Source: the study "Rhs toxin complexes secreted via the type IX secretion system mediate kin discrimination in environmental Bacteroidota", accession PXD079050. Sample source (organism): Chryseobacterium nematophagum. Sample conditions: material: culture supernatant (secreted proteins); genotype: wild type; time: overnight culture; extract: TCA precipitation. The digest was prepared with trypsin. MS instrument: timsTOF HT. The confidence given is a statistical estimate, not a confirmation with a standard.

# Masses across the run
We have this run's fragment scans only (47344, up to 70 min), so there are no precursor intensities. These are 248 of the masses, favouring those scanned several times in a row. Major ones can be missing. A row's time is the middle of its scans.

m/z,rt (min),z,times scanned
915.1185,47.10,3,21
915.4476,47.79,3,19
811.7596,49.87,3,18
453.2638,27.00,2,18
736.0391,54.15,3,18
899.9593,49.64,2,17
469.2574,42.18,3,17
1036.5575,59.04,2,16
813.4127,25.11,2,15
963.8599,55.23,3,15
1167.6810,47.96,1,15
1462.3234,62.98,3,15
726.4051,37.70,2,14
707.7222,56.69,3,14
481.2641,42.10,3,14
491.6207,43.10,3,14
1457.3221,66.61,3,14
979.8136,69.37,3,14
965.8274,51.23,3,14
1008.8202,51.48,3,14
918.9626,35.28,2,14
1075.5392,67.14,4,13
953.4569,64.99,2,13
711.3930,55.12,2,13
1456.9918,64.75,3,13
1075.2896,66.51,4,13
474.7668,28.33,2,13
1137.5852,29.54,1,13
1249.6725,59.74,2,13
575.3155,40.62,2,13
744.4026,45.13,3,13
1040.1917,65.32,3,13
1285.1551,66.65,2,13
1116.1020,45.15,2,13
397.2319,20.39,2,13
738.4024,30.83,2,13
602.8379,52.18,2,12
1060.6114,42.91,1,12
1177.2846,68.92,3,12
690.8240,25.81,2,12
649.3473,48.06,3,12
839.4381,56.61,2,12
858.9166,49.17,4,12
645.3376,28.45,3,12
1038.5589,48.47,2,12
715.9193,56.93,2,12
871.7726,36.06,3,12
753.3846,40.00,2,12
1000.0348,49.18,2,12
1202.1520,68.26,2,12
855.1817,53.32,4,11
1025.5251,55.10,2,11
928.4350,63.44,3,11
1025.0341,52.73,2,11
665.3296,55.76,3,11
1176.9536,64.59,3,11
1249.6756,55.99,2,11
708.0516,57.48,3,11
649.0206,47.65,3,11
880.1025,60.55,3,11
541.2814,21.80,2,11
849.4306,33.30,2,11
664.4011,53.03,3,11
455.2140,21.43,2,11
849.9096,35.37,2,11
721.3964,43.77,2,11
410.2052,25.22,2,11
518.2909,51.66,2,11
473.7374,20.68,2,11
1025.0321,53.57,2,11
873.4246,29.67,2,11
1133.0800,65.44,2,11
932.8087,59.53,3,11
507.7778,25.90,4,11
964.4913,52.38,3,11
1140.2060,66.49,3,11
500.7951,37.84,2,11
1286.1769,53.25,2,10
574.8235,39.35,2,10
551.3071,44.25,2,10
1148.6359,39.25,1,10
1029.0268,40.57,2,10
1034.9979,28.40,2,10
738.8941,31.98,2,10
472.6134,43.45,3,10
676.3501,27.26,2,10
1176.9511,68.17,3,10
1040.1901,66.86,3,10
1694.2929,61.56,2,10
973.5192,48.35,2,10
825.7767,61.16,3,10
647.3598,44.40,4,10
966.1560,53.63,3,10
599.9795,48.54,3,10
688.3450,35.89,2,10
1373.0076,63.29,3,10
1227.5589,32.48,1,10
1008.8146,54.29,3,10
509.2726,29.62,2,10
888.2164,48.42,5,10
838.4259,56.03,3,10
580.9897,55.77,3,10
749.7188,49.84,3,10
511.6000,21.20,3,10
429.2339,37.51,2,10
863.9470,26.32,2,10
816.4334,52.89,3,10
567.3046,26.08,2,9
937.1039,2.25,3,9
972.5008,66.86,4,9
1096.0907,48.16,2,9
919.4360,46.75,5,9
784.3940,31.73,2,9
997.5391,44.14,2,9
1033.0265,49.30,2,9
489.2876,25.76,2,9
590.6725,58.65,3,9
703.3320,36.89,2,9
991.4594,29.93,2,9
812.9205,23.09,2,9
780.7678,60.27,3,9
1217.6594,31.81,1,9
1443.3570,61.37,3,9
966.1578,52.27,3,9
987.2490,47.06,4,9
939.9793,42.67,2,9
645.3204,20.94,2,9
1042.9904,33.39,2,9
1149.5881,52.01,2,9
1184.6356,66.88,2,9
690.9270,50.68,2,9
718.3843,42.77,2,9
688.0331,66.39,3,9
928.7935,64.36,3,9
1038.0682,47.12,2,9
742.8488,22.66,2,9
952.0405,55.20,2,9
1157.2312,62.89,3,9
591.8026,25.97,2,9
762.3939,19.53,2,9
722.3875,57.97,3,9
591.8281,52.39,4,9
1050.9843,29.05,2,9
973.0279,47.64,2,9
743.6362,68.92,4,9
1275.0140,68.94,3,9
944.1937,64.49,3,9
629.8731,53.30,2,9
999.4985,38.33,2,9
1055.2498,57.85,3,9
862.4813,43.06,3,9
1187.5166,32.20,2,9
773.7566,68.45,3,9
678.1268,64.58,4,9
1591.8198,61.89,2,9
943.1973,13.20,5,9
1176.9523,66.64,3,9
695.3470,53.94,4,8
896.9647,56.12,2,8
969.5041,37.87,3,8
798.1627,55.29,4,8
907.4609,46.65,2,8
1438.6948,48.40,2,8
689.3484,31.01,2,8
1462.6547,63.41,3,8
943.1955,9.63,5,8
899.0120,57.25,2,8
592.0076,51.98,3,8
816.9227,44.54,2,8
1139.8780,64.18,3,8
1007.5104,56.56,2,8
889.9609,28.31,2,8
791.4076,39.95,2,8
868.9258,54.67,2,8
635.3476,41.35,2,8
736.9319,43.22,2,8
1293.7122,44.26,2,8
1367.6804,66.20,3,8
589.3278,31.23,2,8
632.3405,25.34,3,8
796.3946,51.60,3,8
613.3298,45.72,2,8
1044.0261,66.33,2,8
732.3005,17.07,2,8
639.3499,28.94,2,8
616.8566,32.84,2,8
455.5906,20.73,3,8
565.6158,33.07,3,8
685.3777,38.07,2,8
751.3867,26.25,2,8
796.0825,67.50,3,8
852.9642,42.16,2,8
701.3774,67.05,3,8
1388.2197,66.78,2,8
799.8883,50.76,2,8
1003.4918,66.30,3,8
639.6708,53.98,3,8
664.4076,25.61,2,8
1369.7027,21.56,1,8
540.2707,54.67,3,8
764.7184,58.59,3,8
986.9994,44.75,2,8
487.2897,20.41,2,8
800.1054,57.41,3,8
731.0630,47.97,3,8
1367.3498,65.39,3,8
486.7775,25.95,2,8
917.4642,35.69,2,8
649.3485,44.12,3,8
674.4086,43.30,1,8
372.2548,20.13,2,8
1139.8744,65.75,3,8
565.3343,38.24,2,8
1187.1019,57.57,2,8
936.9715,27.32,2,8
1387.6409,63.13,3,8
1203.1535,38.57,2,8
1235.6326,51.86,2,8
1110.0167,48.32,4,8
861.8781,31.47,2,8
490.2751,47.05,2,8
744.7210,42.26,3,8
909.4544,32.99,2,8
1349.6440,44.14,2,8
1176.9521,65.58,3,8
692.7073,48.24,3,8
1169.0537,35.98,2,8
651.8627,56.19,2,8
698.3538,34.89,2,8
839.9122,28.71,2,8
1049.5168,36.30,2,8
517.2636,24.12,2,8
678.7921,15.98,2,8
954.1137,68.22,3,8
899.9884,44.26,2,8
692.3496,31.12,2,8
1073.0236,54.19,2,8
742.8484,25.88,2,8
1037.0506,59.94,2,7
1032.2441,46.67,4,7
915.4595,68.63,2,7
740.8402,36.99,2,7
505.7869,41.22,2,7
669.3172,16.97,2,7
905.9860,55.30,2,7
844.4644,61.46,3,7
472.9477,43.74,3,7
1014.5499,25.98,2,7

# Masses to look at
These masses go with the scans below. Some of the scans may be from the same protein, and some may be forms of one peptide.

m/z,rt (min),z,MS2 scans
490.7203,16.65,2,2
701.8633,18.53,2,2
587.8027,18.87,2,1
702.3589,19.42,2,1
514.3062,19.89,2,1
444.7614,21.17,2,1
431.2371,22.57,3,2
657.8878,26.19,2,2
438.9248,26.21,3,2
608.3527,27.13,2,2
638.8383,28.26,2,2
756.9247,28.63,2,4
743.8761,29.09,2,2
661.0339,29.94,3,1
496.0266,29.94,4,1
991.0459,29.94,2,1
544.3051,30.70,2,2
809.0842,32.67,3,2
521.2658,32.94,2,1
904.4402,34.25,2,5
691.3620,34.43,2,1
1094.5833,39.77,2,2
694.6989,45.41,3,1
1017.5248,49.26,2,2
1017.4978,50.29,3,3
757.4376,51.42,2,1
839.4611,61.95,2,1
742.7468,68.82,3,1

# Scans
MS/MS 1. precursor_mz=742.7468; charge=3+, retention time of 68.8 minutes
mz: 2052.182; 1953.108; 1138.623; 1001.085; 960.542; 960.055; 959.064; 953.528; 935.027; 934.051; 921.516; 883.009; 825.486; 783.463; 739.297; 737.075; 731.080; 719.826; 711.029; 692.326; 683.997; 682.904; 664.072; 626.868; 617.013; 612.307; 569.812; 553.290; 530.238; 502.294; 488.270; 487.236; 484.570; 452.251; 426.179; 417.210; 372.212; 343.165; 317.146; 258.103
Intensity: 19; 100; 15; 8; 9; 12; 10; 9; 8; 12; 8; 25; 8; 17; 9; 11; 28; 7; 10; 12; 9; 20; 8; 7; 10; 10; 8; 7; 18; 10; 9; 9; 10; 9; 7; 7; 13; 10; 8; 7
Putative IDs:
1) SSVSTSISLLLNAQLIIDHSK: 0.90
Source protein: Transcriptional regulator (D1632_10575, A0A3M7LB83)
Annotation: 825.486 (y7) | 953.528 (y8) | 1138.623 (y10) | 569.812 (y10^2) | 682.904 (y12^2) | 883.009 (y16^2) | 1953.108 (y18) | 2052.182 (y19) | 343.165 (b4-H2O) | 737.075 (parent-NH3^3)

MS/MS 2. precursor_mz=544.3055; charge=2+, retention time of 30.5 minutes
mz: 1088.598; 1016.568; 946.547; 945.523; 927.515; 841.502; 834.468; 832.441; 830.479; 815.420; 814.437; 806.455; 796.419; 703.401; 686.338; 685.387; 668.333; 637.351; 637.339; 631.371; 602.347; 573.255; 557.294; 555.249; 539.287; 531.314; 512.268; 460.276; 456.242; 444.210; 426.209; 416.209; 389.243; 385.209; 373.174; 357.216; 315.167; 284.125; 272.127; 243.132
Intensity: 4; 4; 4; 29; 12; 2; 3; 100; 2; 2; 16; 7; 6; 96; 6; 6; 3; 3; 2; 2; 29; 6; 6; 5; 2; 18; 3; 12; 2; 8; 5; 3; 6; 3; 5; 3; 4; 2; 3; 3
Putative IDs:
1) AAIETAAAELK: 0.99
Source protein: Chaperone protein DnaK (dnaK, A0A3M7LBM4)
Annotation: 389.243 (y3) | 460.276 (y4) | 531.314 (y5) | 602.347 (y6) | 703.401 (y7) | 832.441 (y8) | 945.523 (y9) | 1016.568 (y10) | 385.209 (b4) | 557.294 (b6) | 685.387 (y7-H2O) | 814.437 (y8-H2O) | 815.420 (y8-NH3) | 927.515 (y9-H2O) | 539.287 (b6-H2O) | 357.216 (a4) | 243.132 (int(IE)) | 272.127 (int(AAE)) | 315.167 (int(TAAA)) | 373.174 (int(ETAA))

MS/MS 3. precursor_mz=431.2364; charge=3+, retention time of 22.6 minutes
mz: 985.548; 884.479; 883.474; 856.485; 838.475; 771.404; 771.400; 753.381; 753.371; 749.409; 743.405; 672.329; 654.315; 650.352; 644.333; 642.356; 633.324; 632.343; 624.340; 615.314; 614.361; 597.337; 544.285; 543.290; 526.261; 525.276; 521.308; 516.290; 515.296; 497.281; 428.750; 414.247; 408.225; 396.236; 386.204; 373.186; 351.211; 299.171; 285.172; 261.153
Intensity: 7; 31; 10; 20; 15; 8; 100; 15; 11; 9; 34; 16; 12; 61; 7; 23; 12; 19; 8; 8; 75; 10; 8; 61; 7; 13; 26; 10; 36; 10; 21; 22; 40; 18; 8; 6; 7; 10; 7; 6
Putative IDs:
1) RKEEVEIFNK: 0.99
Source protein: Chaperone protein DnaK (dnaK, A0A3M7LBM4)
Annotation: 261.153 (y2) | 408.225 (y3) | 521.308 (y4) | 650.352 (y5) | 414.247 (b3) | 543.290 (b4) | 642.356 (b5) | 771.400 (b6) | 386.204 (b6^2) | 884.479 (b7) | 632.343 (y5-H2O) | 633.324 (y5-NH3) | 396.236 (b3-H2O) | 525.276 (b4-H2O) | 526.261 (b4-NH3) | 624.340 (b5-H2O) | 753.381 (b6-H2O) | 515.296 (a4) | 614.361 (a5) | 743.405 (a6) | 856.485 (a7)

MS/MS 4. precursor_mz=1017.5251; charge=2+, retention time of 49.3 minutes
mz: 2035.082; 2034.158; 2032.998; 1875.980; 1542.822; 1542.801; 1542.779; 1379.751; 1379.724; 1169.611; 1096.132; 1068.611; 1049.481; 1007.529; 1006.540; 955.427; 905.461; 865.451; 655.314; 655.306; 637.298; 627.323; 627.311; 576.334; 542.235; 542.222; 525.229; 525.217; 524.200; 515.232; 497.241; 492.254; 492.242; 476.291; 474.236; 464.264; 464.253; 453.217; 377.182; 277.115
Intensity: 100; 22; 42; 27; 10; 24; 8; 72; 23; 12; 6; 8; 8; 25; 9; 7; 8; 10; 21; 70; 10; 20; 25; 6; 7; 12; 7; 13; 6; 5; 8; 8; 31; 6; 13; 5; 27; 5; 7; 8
Putative IDs:
1) SAIGYYPIYSTETILQSK: 0.90
Source protein: RHS repeat protein (D1632_14120, A0A3M7LB16)
Annotation: 1006.540 (y9) | 1169.611 (y10) | 1379.751 (y12) | 1542.801 (y13) | 1875.980 (y16) | 492.242 (b5) | 655.306 (b6) | 865.451 (b8) | 474.236 (b5-H2O) | 637.298 (b6-H2O) | 464.253 (a5) | 627.311 (a6) | 497.241 (int(IGYY))

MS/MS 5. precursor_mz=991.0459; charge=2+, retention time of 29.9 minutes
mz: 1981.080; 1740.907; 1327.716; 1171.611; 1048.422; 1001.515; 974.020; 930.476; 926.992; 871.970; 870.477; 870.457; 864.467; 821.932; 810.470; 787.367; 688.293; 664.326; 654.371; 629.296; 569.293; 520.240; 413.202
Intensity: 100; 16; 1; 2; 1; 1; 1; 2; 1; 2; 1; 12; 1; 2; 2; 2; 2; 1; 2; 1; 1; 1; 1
Putative IDs:
1) IKPSVEGVGIHSIKEEMK: 0.90
Source protein: histidine kinase (D1632_08235, A0A3M7LA22)
Annotation: 664.326 (y5) | 864.467 (y7) | 1001.515 (y8) | 1171.611 (y10) | 1327.716 (y12) | 821.932 (y15^2) | 870.457 (y16^2) | 654.371 (b6) | 810.470 (b8) | 1981.080 (parent)

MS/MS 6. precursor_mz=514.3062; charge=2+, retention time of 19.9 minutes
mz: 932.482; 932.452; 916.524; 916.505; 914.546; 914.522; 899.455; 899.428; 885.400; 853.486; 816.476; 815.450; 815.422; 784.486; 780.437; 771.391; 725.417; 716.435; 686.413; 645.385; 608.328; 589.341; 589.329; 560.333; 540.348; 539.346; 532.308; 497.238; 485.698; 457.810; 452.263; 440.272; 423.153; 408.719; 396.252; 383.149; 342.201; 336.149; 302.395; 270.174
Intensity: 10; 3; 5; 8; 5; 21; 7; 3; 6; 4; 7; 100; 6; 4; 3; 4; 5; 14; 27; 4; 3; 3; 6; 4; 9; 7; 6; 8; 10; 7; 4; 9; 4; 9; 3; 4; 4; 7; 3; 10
Putative IDs:
1) IVEFVHKR: 0.99
Source protein: NADPH dehydrogenase NamA (namA, A0A3M7LBR6)
Annotation: 440.272 (y3) | 539.346 (y4) | 270.174 (y4^2) | 686.413 (y5) | 815.450 (y6) | 914.522 (y7) | 342.201 (b3) | 853.486 (b7)

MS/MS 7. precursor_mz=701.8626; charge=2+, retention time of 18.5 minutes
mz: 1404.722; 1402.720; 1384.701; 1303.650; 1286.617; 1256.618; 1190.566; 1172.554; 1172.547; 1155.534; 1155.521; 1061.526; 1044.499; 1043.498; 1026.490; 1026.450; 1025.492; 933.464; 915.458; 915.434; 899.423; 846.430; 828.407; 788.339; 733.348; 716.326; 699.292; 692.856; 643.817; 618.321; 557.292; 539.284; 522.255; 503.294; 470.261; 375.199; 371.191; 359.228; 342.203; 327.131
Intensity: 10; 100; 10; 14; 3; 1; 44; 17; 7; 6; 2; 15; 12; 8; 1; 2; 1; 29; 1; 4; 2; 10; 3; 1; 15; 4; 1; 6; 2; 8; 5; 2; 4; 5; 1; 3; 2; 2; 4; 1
Putative IDs:
1) VIEQSIDDKNNK: 0.99
Source protein: DUF255 domain-containing protein (D1632_07470, A0A3M7L9K7)
Annotation: 375.199 (y3) | 503.294 (y4) | 618.321 (y5) | 733.348 (y6) | 846.430 (y7) | 933.464 (y8) | 1061.526 (y9) | 1190.566 (y10) | 1303.650 (y11) | 342.203 (b3) | 470.261 (b4) | 557.292 (b5) | 1256.618 (b11) | 716.326 (y6-NH3) | 915.458 (y8-H2O) | 1044.499 (y9-NH3) | 522.255 (y9-H2O^2) | 1172.554 (y10-H2O) | 1286.617 (y11-NH3) | 643.817 (y11-NH3^2) | 539.284 (b5-H2O) | 692.856 (parent-H2O^2) | 1402.720 (parent) | 371.191 (int(IEQ))

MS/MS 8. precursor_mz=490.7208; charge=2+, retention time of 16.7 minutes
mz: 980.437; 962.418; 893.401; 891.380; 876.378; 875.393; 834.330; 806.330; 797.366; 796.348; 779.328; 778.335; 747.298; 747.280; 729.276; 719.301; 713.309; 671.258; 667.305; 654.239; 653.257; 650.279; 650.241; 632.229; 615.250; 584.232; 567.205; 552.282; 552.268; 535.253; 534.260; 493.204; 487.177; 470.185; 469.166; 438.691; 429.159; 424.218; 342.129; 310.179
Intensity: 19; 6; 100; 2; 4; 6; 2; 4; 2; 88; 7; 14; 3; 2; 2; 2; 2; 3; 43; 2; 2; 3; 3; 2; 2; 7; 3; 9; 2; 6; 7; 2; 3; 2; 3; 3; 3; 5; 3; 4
Putative IDs:
1) SPEDQNYK: 0.99
Source protein: DUF255 domain-containing protein (D1632_07470, A0A3M7L9K7)
Annotation: 310.179 (y2) | 424.218 (y3) | 552.282 (y4) | 667.305 (y5) | 796.348 (y6) | 893.401 (y7) | 429.159 (b4) | 671.258 (b6) | 834.330 (b7) | 535.253 (y4-NH3) | 650.279 (y5-NH3) | 778.335 (y6-H2O) | 779.328 (y6-NH3) | 875.393 (y7-H2O) | 876.378 (y7-NH3) | 438.691 (y7-NH3^2) | 653.257 (b6-H2O) | 654.239 (b6-NH3) | 806.330 (a7) | 980.437 (parent) | 342.129 (int(PED)) | 470.185 (int(PEDQ)) | 487.177 (int(EDQN)) | 584.232 (int(PEDQN)) | 747.298 (int(PEDQNY))

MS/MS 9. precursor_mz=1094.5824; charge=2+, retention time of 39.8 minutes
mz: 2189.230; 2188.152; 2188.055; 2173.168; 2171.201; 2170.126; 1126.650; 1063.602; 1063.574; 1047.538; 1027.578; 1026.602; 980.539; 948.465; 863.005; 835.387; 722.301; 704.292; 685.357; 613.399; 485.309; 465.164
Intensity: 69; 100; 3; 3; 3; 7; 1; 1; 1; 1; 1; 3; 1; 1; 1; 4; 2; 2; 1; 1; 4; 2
Putative IDs:
1) DFSDKEILVDGENIKPQIK: 0.90
Source protein: Glucose-6-phosphate isomerase (pgi, A0A3M7LCY7)
Annotation: 485.309 (y4) | 613.399 (y5) | 1026.602 (y9) | 465.164 (b4) | 722.301 (b6) | 835.387 (b7) | 948.465 (b8) | 1047.538 (b9) | 704.292 (b6-H2O) | 2188.152 (parent)

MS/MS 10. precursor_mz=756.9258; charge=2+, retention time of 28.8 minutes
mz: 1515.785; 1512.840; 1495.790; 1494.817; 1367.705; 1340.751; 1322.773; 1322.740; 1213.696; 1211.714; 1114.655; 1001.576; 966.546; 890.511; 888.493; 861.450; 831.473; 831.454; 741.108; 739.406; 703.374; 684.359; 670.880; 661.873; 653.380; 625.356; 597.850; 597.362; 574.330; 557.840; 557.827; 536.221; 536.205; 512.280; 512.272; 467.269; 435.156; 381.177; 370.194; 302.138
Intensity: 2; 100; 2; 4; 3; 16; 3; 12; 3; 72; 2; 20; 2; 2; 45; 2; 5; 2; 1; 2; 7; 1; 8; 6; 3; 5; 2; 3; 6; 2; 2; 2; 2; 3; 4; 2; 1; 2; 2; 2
Putative IDs:
1) TAEPLIGKENAITR: 0.99
Source protein: DUF255 domain-containing protein (D1632_07470, A0A3M7L9K7)
Annotation: 574.330 (y5) | 703.374 (y6) | 831.473 (y7) | 888.493 (y8) | 1001.576 (y9) | 1114.655 (y10) | 557.827 (y10^2) | 1211.714 (y11) | 1340.751 (y12) | 670.880 (y12^2) | 302.138 (b3) | 512.272 (b5) | 625.356 (b6) | 597.362 (y11-H2O^2) | 597.850 (y11-NH3^2) | 1322.740 (y12-H2O) | 661.873 (y12-H2O^2) | 381.177 (b4-H2O) | 1512.840 (parent)

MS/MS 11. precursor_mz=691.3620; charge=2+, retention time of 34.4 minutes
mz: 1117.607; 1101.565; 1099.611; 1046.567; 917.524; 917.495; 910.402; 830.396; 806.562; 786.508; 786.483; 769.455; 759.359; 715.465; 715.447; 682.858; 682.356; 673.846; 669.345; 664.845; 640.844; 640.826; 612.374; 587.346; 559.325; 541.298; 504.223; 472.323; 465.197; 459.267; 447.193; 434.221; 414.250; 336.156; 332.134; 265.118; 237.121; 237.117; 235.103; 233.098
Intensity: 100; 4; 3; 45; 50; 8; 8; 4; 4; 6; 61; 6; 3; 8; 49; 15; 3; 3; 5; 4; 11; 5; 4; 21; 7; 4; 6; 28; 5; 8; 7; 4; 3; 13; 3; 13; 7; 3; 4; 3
Putative IDs:
1) TYAEMAKDLAIR: 0.99
Source protein: DUF255 domain-containing protein (D1632_07470, A0A3M7L9K7)
Annotation: 472.323 (y4) | 587.346 (y5) | 715.447 (y6) | 786.483 (y7) | 917.524 (y8) | 459.267 (y8^2) | 1046.567 (y9) | 1117.607 (y10) | 640.844 (y11^2) | 265.118 (b2) | 336.156 (b3) | 465.197 (b4) | 910.402 (b8) | 769.455 (y7-NH3) | 1099.611 (y10-H2O) | 447.193 (b4-H2O) | 237.121 (a2) | 682.356 (parent-H2O^2) | 682.858 (parent-NH3^2)

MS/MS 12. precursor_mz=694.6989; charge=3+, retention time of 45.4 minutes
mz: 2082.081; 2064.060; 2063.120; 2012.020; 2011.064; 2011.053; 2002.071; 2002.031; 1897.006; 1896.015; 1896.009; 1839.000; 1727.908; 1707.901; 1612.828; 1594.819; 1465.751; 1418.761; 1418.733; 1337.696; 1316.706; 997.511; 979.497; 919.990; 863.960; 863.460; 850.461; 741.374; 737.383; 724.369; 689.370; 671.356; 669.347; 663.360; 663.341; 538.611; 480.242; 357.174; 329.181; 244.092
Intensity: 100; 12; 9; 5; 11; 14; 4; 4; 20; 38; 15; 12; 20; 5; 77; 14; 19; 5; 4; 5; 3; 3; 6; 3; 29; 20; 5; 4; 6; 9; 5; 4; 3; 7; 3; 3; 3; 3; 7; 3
Putative IDs:
1) ADGLIFQTEKQ(deam)LKEFGEK: 0.98
Source protein: Chaperone protein DnaK (dnaK, A0A3M7LBM4)
Annotation: 480.242 (y4) | 737.383 (y6) | 850.461 (y7) | 979.497 (y8) | 1337.696 (y11) | 669.347 (y11^2) | 1465.751 (y12) | 1612.828 (y13) | 863.460 (y14^2) | 1839.000 (y15) | 919.990 (y15^2) | 1896.009 (y16) | 2011.053 (y17) | 244.092 (b3) | 357.174 (b4) | 724.369 (y12-H2O^2) | 1594.819 (y13-H2O) | 1707.901 (y14-H2O) | 997.511 (y17-NH3^2) | 329.181 (a4) | 2082.081 (parent) | 863.960 (y14^2 isotope) | 1897.006 (y16 isotope)

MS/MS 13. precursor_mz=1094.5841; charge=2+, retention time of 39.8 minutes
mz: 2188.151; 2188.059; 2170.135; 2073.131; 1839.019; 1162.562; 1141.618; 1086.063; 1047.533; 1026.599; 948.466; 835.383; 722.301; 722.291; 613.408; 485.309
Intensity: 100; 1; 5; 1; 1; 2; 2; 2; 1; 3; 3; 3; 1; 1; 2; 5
The same precursor as scan 9 and at about the same time. Recurring here: that scan's b6, b7, b8, b9, y4, y5 and y9.
Putative IDs:
1) DFSDKEILVDGENIKPQIK: 0.99
Source protein: Glucose-6-phosphate isomerase (pgi, A0A3M7LCY7)
Annotation: 485.309 (y4) | 613.408 (y5) | 1026.599 (y9) | 1141.618 (y10) | 1839.019 (y16) | 2073.131 (y18) | 722.301 (b6) | 835.383 (b7) | 948.466 (b8) | 1047.533 (b9) | 1162.562 (b10) | 1086.063 (parent-NH3^2) | 2188.151 (parent)

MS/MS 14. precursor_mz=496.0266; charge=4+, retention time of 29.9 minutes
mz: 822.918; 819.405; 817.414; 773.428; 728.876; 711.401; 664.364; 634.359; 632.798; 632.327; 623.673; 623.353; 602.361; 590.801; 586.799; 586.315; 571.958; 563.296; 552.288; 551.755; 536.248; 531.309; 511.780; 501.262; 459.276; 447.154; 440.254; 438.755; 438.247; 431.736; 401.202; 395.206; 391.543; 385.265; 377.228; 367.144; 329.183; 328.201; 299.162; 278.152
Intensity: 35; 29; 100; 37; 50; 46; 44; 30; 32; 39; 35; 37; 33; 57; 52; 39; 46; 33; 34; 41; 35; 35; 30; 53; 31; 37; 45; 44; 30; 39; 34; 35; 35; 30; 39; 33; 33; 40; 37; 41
Putative IDs:
1) IKPSVEGVGIHSIKEEMK: 0.90
Source protein: histidine kinase (D1632_08235, A0A3M7LA22)
Annotation: 278.152 (y2) | 536.248 (y4) | 501.262 (y8^2) | 586.315 (y10^2) | 664.364 (y12^2) | 728.876 (y13^2) | 623.353 (y17^3) | 711.401 (b7)

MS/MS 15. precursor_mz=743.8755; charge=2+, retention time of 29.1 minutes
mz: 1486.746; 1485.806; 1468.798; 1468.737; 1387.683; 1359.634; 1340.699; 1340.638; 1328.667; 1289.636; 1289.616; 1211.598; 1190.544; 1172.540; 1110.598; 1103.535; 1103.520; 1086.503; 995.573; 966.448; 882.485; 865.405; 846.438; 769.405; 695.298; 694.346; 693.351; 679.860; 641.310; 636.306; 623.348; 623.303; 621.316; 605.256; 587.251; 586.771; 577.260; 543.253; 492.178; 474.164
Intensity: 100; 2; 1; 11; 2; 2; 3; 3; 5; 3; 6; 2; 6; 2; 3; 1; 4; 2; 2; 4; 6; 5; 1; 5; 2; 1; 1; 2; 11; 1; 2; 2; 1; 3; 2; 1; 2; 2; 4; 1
Putative IDs:
1) TGSMDILKPMHEK: 0.99
Source protein: ATP-dependent Clp protease adaptor ClpS (D1632_11895, A0A3M7L8I0)
Annotation: 641.310 (y5) | 769.405 (y6) | 882.485 (y7) | 995.573 (y8) | 1110.598 (y9) | 621.316 (y10^2) | 1328.667 (y11) | 693.351 (y12^2) | 492.178 (b5) | 605.256 (b6) | 846.438 (b8) | 1211.598 (b11) | 1340.638 (b12) | 623.303 (y5-H2O) | 474.164 (b5-H2O) | 587.251 (b6-H2O) | 1486.746 (parent)

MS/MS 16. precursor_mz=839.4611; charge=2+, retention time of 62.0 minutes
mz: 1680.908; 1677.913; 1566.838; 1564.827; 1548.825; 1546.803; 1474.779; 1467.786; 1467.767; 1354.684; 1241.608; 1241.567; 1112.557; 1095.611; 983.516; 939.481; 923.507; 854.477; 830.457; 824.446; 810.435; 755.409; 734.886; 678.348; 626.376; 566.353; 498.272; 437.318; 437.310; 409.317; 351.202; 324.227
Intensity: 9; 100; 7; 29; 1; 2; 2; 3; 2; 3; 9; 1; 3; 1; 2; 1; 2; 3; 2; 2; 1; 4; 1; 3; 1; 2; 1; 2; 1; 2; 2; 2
Putative IDs:
1) IPIIQ(deam)EEVEKFFGK: 0.99
Source protein: Chaperone protein DnaK (dnaK, A0A3M7LBM4)
Annotation: 351.202 (y3) | 498.272 (y4) | 755.409 (y6) | 854.477 (y7) | 983.516 (y8) | 1112.557 (y9) | 1241.608 (y10) | 1354.684 (y11) | 1467.767 (y12) | 1564.827 (y13) | 324.227 (b3) | 437.310 (b4) | 566.353 (b5) | 824.446 (b7) | 923.507 (b8) | 1474.779 (b12) | 1546.803 (y13-H2O) | 409.317 (a4) | 830.457 (parent-H2O^2) | 1677.913 (parent)

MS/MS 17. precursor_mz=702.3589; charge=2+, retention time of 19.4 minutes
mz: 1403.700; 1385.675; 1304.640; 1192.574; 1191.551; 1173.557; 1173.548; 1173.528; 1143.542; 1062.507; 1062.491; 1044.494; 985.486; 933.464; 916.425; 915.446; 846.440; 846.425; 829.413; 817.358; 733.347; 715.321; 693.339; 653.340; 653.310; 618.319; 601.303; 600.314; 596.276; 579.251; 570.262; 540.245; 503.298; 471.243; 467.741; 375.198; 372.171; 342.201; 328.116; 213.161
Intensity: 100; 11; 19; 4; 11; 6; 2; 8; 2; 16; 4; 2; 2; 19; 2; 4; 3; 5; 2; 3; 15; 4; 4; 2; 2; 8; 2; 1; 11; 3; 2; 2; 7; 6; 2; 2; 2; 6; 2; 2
Compared with scan 7, this peptide measures about 0.99 Da heavier. Shared peaks include scan 7's b3, y3, y4, y5, y6, y7 and y8. Shifted by that mass: that scan's b4 to 471.243, y9 to 1062.507, y10 to 1191.551, y11 to 1304.640.
Putative IDs:
1) VIEQ(deam)SIDDKNNK: 0.99
Source protein: DUF255 domain-containing protein (D1632_07470, A0A3M7L9K7)
Annotation: 375.198 (y3) | 503.298 (y4) | 618.319 (y5) | 733.347 (y6) | 846.425 (y7) | 933.464 (y8) | 1062.507 (y9) | 1191.551 (y10) | 596.276 (y10^2) | 1304.640 (y11) | 213.161 (b2) | 342.201 (b3) | 471.243 (b4) | 1143.542 (b10) | 600.314 (y5-H2O) | 601.303 (y5-NH3) | 829.413 (y7-NH3) | 915.446 (y8-H2O) | 916.425 (y8-NH3) | 1044.494 (y9-H2O) | 1173.548 (y10-H2O) | 653.340 (b6-H2O) | 693.339 (parent-H2O^2) | 1403.700 (parent)

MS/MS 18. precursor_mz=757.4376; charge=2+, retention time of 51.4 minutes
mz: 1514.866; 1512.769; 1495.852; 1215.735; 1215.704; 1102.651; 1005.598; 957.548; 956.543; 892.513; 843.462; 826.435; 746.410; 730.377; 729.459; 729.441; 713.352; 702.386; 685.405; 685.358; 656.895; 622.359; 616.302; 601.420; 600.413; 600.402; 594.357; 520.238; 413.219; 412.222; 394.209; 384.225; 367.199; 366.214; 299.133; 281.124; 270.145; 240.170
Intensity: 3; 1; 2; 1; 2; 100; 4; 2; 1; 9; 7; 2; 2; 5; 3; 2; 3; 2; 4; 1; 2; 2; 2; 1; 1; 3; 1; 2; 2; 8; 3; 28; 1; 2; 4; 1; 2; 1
Putative IDs:
1) SGGPIPIYENLLIK: 0.99
Source protein: Lipoprotein (D1632_14980, A0A3M7LA18)
Annotation: 600.413 (y5) | 729.459 (y6) | 892.513 (y7) | 1005.598 (y8) | 1102.651 (y9) | 1215.735 (y10) | 656.895 (y11^2) | 685.405 (y12^2) | 299.133 (b4) | 412.222 (b5) | 622.359 (b7) | 281.124 (b4-H2O) | 394.209 (b5-H2O) | 384.225 (a5) | 594.357 (a7) | 520.238 (int(IYEN)) | 730.377 (int(PIYENL))

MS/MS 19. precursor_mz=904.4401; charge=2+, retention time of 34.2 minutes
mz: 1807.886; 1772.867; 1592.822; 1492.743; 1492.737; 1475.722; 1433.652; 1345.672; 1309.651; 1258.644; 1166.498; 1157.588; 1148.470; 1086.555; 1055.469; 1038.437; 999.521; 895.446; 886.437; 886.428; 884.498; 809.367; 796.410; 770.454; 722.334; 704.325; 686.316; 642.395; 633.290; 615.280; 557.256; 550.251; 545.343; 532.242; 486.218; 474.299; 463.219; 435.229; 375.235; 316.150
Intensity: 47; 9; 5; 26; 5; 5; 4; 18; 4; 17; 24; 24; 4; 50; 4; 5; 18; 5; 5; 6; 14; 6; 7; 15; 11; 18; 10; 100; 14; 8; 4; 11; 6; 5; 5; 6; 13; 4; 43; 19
Putative IDs:
1) SEVFSTASDNQPAVSIR: 0.99
Source protein: Chaperone protein DnaK (dnaK, A0A3M7LBM4)
Annotation: 375.235 (y3) | 474.299 (y4) | 545.343 (y5) | 642.395 (y6) | 770.454 (y7) | 884.498 (y8) | 999.521 (y9) | 1086.555 (y10) | 1157.588 (y11) | 1258.644 (y12) | 1345.672 (y13) | 1492.737 (y14) | 796.410 (y15^2) | 316.150 (b3) | 463.219 (b4) | 550.251 (b5) | 722.334 (b7) | 809.367 (b8) | 1038.437 (b10) | 1166.498 (b11) | 1433.652 (b14) | 1475.722 (y14-NH3) | 532.242 (b5-H2O) | 633.290 (b6-H2O) | 704.325 (b7-H2O) | 895.446 (parent-H2O^2) | 1807.886 (parent)

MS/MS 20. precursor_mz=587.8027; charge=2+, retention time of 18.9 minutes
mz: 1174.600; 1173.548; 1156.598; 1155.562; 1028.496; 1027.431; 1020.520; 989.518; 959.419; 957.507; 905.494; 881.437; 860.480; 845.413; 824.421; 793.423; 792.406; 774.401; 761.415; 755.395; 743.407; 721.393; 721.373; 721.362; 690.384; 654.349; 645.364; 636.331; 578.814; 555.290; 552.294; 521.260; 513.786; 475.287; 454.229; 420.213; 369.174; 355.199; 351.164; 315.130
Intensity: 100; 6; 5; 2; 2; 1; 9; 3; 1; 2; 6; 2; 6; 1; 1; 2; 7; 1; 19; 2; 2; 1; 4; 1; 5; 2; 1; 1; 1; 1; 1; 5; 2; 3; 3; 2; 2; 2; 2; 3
Putative IDs:
1) ANEVASQVQTK: 0.99
Source protein: YtxH domain-containing protein (D1631_11820, A0A3M7TG59)
Annotation: 475.287 (y4) | 690.384 (y6) | 761.415 (y7) | 860.480 (y8) | 989.518 (y9) | 552.294 (y10^2) | 315.130 (b3) | 1028.496 (b10) | 743.407 (y7-H2O) | 1174.600 (parent)

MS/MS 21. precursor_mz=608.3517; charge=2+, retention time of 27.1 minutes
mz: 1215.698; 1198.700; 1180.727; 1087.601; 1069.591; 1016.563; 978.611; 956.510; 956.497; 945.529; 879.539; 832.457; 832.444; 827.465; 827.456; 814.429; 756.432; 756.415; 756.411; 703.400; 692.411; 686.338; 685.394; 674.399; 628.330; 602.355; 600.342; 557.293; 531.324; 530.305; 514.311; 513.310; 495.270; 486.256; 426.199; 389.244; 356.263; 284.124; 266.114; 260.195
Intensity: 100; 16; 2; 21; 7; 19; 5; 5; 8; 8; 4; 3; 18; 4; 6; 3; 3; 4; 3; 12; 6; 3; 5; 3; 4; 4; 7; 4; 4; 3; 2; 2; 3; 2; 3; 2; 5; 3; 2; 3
Relative to scan 2, the neutral mass is about 128.09 Da heavier. The peaks in common include that scan's y3, y5, y6, y7, y8, y9 and y10. Moved by the same mass: scan 2's b4 to 513.310 (b5 here), b6 to 685.394 (b7 here).
Putative IDs:
1) KAAIETAAAELK: 0.99
Source protein: Chaperone protein DnaK (dnaK, A0A3M7LBM4)
Annotation: 260.195 (y2) | 389.244 (y3) | 531.324 (y5) | 602.355 (y6) | 703.400 (y7) | 832.444 (y8) | 945.529 (y9) | 1016.563 (y10) | 1087.601 (y11) | 513.310 (b5) | 685.394 (b7) | 756.432 (b8) | 827.465 (b9) | 956.510 (b10) | 1069.591 (b11) | 814.429 (y8-H2O) | 1215.698 (parent)

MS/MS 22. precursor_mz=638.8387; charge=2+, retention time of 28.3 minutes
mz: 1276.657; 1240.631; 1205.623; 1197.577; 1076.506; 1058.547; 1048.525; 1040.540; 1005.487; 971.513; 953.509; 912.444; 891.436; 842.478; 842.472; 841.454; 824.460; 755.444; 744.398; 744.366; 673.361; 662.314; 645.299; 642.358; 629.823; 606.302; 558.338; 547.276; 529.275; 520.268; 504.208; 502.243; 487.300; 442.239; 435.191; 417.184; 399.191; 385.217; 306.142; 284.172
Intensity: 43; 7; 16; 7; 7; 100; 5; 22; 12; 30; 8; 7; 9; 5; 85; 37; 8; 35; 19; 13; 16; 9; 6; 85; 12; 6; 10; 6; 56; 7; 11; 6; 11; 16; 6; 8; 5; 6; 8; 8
Putative IDs:
1) AFSESIISGTHK: 0.90
Source protein: Glucose-6-phosphate isomerase (pgi, A0A3M7LCY7)
Annotation: 284.172 (y2) | 385.217 (y3) | 442.239 (y4) | 529.275 (y5) | 642.358 (y6) | 755.444 (y7) | 842.472 (y8) | 971.513 (y9) | 1058.547 (y10) | 1205.623 (y11) | 306.142 (b3) | 435.191 (b4) | 824.460 (y8-H2O) | 953.509 (y9-H2O) | 1040.540 (y10-H2O) | 417.184 (b4-H2O) | 504.208 (b5-H2O) | 629.823 (parent-H2O^2) | 1276.657 (parent)

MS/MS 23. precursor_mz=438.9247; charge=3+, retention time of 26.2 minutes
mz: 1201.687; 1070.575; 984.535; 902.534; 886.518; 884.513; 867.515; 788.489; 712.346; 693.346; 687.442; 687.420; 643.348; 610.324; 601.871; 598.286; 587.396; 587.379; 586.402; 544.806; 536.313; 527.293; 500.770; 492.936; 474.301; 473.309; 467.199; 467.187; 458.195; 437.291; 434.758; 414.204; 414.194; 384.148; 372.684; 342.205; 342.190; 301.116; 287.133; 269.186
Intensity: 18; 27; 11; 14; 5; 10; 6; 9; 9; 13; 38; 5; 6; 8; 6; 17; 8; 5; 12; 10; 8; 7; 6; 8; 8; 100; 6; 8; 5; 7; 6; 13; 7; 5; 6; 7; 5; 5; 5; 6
Putative IDs:
1) LIDANTTIPTKK: 0.99
Source protein: Chaperone protein DnaK (dnaK, A0A3M7LBM4)
Annotation: 473.309 (y4) | 586.402 (y5) | 687.442 (y6) | 788.489 (y7) | 902.534 (y8) | 544.806 (y10^2) | 1201.687 (y11) | 342.205 (b3) | 527.293 (b5) | 884.513 (y8-H2O) | 1070.575 (y10-H2O) | 610.324 (b6-H2O) | 712.346 (b7-NH3) | 301.116 (int(DAN)) | 414.204 (int(IDAN))

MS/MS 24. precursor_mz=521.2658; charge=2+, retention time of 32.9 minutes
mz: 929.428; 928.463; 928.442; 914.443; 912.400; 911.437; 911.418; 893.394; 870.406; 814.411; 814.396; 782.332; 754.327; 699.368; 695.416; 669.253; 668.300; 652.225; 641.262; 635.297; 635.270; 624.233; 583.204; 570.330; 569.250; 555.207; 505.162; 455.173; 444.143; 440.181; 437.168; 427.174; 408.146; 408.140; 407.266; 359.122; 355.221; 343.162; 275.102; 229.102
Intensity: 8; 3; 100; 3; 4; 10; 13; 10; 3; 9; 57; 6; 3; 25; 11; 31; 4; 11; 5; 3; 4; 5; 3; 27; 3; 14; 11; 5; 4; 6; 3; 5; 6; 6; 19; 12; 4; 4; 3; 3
Putative IDs:
1) INDEYFIK: 0.99
Source protein: DUF255 domain-containing protein (D1632_07470, A0A3M7L9K7)
Annotation: 407.266 (y3) | 570.330 (y4) | 699.368 (y5) | 814.396 (y6) | 928.442 (y7) | 343.162 (b3) | 635.270 (b5) | 782.332 (b6) | 911.418 (y7-NH3) | 455.173 (b4-NH3) | 359.122 (int(NDE)) | 408.140 (int(DEY)) | 440.181 (int(EYF)) | 555.207 (int(DEYF))

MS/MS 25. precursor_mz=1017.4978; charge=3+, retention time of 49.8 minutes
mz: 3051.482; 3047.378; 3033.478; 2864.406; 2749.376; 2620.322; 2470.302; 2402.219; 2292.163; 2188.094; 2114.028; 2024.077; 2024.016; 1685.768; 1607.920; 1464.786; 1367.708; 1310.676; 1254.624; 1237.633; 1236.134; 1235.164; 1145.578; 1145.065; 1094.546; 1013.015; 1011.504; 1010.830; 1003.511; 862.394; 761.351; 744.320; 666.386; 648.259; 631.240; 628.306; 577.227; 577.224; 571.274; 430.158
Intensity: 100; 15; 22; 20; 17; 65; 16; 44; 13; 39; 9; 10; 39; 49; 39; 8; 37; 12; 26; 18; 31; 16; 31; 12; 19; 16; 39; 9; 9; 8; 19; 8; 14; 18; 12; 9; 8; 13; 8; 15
Putative IDs: no reliable match
A peptide near this m/z would explain some peaks: NADEFALTYDTSGTVGPAIKDQAFNLYK (3+, m/z 1017.17): 430.158 (b4) | 577.224 (b5) | 648.259 (b6) | 761.351 (b7) | 862.394 (b8) | 1464.786 (y13) | 2188.094 (y20) | 2402.219 (y22) | 2620.322 (y24) | 2749.376 (y25) | 2864.406 (y26)

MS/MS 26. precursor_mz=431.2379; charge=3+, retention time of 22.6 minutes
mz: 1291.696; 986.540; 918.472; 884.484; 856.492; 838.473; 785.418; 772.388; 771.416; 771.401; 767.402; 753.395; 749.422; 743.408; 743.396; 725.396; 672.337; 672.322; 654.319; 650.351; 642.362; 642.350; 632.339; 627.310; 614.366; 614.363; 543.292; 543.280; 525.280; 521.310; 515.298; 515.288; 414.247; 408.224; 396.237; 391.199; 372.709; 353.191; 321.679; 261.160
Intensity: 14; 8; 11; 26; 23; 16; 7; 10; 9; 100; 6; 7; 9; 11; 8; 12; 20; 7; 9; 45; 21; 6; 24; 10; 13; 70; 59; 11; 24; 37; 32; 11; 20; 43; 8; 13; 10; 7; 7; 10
Same precursor as scan 3 and at about the same time. Recurring here: scan 3's b4, b5, b6, b7, y2, y3, y4 and y5.
Putative IDs:
1) RKEEVEIFNK: 0.99
Source protein: Chaperone protein DnaK (dnaK, A0A3M7LBM4)
Annotation: 261.160 (y2) | 408.224 (y3) | 521.310 (y4) | 650.351 (y5) | 749.422 (y6) | 414.247 (b3) | 543.292 (b4) | 642.362 (b5) | 321.679 (b5^2) | 771.401 (b6) | 884.484 (b7) | 391.199 (y3-NH3) | 632.339 (y5-H2O) | 396.237 (b3-H2O) | 525.280 (b4-H2O) | 753.395 (b6-H2O) | 515.298 (a4) | 614.363 (a5) | 743.408 (a6) | 856.492 (a7) | 1291.696 (parent)

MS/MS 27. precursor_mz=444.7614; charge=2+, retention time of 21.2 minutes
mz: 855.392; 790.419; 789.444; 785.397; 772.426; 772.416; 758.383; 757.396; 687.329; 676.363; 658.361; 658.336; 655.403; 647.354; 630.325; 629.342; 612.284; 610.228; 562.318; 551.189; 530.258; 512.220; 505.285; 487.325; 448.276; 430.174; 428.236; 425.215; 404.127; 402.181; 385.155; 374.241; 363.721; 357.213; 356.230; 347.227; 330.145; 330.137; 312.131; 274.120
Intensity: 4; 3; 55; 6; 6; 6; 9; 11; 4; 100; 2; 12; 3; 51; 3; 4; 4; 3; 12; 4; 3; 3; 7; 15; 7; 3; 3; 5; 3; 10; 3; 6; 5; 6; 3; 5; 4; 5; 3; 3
Putative IDs:
1) VLNNTLSK: 0.99
Source protein: Lipoprotein (D1632_14980, A0A3M7LA18)
Annotation: 347.227 (y3) | 448.276 (y4) | 562.318 (y5) | 676.363 (y6) | 789.444 (y7) | 772.416 (y7-NH3)

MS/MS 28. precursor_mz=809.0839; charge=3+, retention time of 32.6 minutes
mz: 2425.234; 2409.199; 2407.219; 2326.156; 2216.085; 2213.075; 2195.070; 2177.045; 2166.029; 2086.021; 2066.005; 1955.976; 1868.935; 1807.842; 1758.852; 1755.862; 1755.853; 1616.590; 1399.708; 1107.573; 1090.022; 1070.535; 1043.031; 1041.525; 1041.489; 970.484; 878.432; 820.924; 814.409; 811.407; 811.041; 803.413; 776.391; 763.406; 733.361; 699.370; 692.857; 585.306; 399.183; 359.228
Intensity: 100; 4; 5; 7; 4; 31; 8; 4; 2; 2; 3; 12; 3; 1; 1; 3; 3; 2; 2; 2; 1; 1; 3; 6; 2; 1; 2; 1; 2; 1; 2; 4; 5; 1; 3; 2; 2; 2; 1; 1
Compared with scan 7, this peptide measures about 1022.52 Da heavier. Moved by the same mass: scan 7's y6 to 1755.853 (y14 here), y7 to 1868.935 (y15 here), y8 to 1955.976 (y16 here), y10 to 2213.075 (y18 here), y11 to 2326.156 (y19 here).
Putative IDs:
1) VIEQSIDDKNNKINDEYFIK: 0.99
Source protein: DUF255 domain-containing protein (D1632_07470, A0A3M7L9K7)
Annotation: 699.370 (y5) | 814.409 (y6) | 1041.525 (y8) | 585.306 (y9^2) | 763.406 (y12^2) | 820.924 (y13^2) | 1755.853 (y14) | 878.432 (y14^2) | 1868.935 (y15) | 1955.976 (y16) | 2213.075 (y18) | 2326.156 (y19) | 692.857 (b12^2) | 2166.029 (b18) | 399.183 (y6-NH3^2) | 2066.005 (y17-H2O) | 2195.070 (y18-H2O) | 803.413 (parent-NH3^3) | 2425.234 (parent)

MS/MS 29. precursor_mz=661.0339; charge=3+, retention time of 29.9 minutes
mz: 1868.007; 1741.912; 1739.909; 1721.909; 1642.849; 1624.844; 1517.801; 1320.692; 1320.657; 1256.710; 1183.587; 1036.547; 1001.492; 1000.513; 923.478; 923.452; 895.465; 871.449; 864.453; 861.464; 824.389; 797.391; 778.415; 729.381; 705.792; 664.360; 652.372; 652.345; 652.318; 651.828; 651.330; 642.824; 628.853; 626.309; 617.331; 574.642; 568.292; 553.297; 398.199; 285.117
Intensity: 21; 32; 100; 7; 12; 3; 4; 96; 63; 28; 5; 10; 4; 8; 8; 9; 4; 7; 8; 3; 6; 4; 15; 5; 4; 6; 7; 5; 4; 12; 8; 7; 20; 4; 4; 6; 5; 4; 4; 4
Putative IDs:
1) IKPSVEGVGIHSIKEEMK: 0.90
Source protein: histidine kinase (D1632_08235, A0A3M7LA22)
Annotation: 864.453 (y7) | 664.360 (y12^2) | 778.415 (y14^2) | 1642.849 (y15) | 1739.909 (y16) | 1868.007 (y17) | 1624.844 (y15-H2O) | 1721.909 (y16-H2O)

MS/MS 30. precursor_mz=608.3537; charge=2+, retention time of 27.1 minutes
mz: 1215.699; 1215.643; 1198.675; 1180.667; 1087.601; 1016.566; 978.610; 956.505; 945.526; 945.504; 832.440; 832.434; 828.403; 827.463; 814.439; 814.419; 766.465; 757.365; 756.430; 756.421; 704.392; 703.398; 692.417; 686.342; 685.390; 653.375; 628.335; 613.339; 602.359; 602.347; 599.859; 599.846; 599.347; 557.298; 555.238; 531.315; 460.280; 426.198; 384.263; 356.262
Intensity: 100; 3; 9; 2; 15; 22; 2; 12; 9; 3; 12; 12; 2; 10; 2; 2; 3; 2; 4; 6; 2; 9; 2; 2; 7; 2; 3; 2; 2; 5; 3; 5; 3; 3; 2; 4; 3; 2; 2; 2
The same precursor as scan 21 and at about the same time. Recurring here: that scan's b10, y5, y6, y7, y8, y9, y10 and y11.
Putative IDs:
1) KAAIETAAAELK: 0.99
Source protein: Chaperone protein DnaK (dnaK, A0A3M7LBM4)
Annotation: 460.280 (y4) | 531.315 (y5) | 602.347 (y6) | 703.398 (y7) | 832.440 (y8) | 945.526 (y9) | 1016.566 (y10) | 1087.601 (y11) | 384.263 (b4) | 685.390 (b7) | 756.421 (b8) | 827.463 (b9) | 956.505 (b10) | 814.439 (y8-H2O) | 599.347 (parent-H2O^2) | 599.846 (parent-NH3^2) | 1215.699 (parent)

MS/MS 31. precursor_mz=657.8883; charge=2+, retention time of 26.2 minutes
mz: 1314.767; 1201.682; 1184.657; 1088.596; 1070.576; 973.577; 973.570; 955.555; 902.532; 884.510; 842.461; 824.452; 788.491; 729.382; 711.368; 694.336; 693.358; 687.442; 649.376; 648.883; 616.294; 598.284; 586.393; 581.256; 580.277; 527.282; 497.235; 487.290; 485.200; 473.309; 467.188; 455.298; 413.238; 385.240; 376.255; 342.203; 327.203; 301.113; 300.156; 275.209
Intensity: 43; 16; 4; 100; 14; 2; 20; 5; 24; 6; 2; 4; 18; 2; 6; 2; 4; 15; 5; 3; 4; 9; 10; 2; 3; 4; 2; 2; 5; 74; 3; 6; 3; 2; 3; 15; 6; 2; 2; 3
The same neutral mass as scan 23, in a different charge state and at about the same time. The peaks in common include scan 23's b3, b5, y4, y5, y6, y7, y8 and y11.
Putative IDs:
1) LIDANTTIPTKK: 0.99
Source protein: Chaperone protein DnaK (dnaK, A0A3M7LBM4)
Annotation: 275.209 (y2) | 376.255 (y3) | 473.309 (y4) | 586.393 (y5) | 687.442 (y6) | 788.491 (y7) | 902.532 (y8) | 973.570 (y9) | 487.290 (y9^2) | 1088.596 (y10) | 1201.682 (y11) | 342.203 (b3) | 413.238 (b4) | 527.282 (b5) | 729.382 (b7) | 842.461 (b8) | 455.298 (y4-H2O) | 955.555 (y9-H2O) | 1070.576 (y10-H2O) | 1184.657 (y11-NH3) | 711.368 (b7-H2O) | 824.452 (b8-H2O) | 648.883 (parent-H2O^2) | 649.376 (parent-NH3^2) | 1314.767 (parent) | 300.156 (int(IDA)) | 301.113 (int(DAN)) | 327.203 (int(PTK))

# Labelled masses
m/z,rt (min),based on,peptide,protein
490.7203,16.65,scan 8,SPEDQNYK,DUF255 domain-containing protein (A0A3M7L9K7)
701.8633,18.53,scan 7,VIEQSIDDKNNK,DUF255 domain-containing protein (A0A3M7L9K7)
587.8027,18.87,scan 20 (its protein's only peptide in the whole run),ANEVASQVQTK,YtxH domain-containing protein (A0A3M7TG59) (rests on one peptide)
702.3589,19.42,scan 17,VIEQ(deam)SIDDKNNK,DUF255 domain-containing protein (A0A3M7L9K7)
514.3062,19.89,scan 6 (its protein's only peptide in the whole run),IVEFVHKR,namA (rests on one peptide)
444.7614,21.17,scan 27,VLNNTLSK,Lipoprotein (A0A3M7LA18)
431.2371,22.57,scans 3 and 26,RKEEVEIFNK,dnaK
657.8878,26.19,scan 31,LIDANTTIPTKK,dnaK
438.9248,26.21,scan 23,LIDANTTIPTKK,dnaK
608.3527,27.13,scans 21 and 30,KAAIETAAAELK,dnaK
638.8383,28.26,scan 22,AFSESIISGTHK,pgi
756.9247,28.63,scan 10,TAEPLIGKENAITR,DUF255 domain-containing protein (A0A3M7L9K7)
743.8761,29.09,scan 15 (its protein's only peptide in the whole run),TGSMDILKPMHEK,ATP-dependent Clp protease adaptor ClpS (A0A3M7L8I0) (rests on one peptide)
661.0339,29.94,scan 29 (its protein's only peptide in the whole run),IKPSVEGVGIHSIKEEMK,histidine kinase (A0A3M7LA22) (rests on one peptide)
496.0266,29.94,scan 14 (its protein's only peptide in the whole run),IKPSVEGVGIHSIKEEMK,histidine kinase (A0A3M7LA22) (rests on one peptide)
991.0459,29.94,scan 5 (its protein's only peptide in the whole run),IKPSVEGVGIHSIKEEMK,histidine kinase (A0A3M7LA22) (rests on one peptide)
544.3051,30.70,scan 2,AAIETAAAELK,dnaK
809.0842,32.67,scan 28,VIEQSIDDKNNKINDEYFIK,DUF255 domain-containing protein (A0A3M7L9K7)
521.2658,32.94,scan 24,INDEYFIK,DUF255 domain-containing protein (A0A3M7L9K7)
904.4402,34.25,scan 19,SEVFSTASDNQPAVSIR,dnaK
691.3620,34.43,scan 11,TYAEMAKDLAIR,DUF255 domain-containing protein (A0A3M7L9K7)
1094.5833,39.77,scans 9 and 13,DFSDKEILVDGENIKPQIK,pgi
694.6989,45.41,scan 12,ADGLIFQTEKQ(deam)LKEFGEK,dnaK
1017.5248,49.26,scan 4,SAIGYYPIYSTETILQSK,RHS repeat protein (A0A3M7LB16)
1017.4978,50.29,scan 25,unknown,-
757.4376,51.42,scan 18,SGGPIPIYENLLIK,Lipoprotein (A0A3M7LA18)
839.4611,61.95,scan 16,IPIIQ(deam)EEVEKFFGK,dnaK
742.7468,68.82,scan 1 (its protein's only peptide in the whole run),SSVSTSISLLLNAQLIIDHSK,Transcriptional regulator (A0A3M7LB83) (rests on one peptide)

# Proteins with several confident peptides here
- Scans 2, 3, 12, 16, 19, 21, 23, 26, 30 and 31: 7 peptides of Chaperone protein DnaK (dnaK, A0A3M7LBM4). These scans cover residues 340-353, 405-433, 523-550 and 556-567 of its 630 residues.
- Scans 7, 8, 10, 11, 17, 24 and 28: 6 peptides of DUF255 domain-containing protein (D1632_07470, A0A3M7L9K7). These scans cover residues 202-209, 239-272 and 364-375 of its 391 residues.
- Scans 9, 13 and 22: 2 peptides of Glucose-6-phosphate isomerase (pgi, A0A3M7LCY7). These scans cover residues 102-120 and 128-139 of its 546 residues.
- Scans 18 and 27: 2 peptides of Lipoprotein (D1632_14980, A0A3M7LA18). These scans cover residues 33-46 and 74-81 of its 145 residues.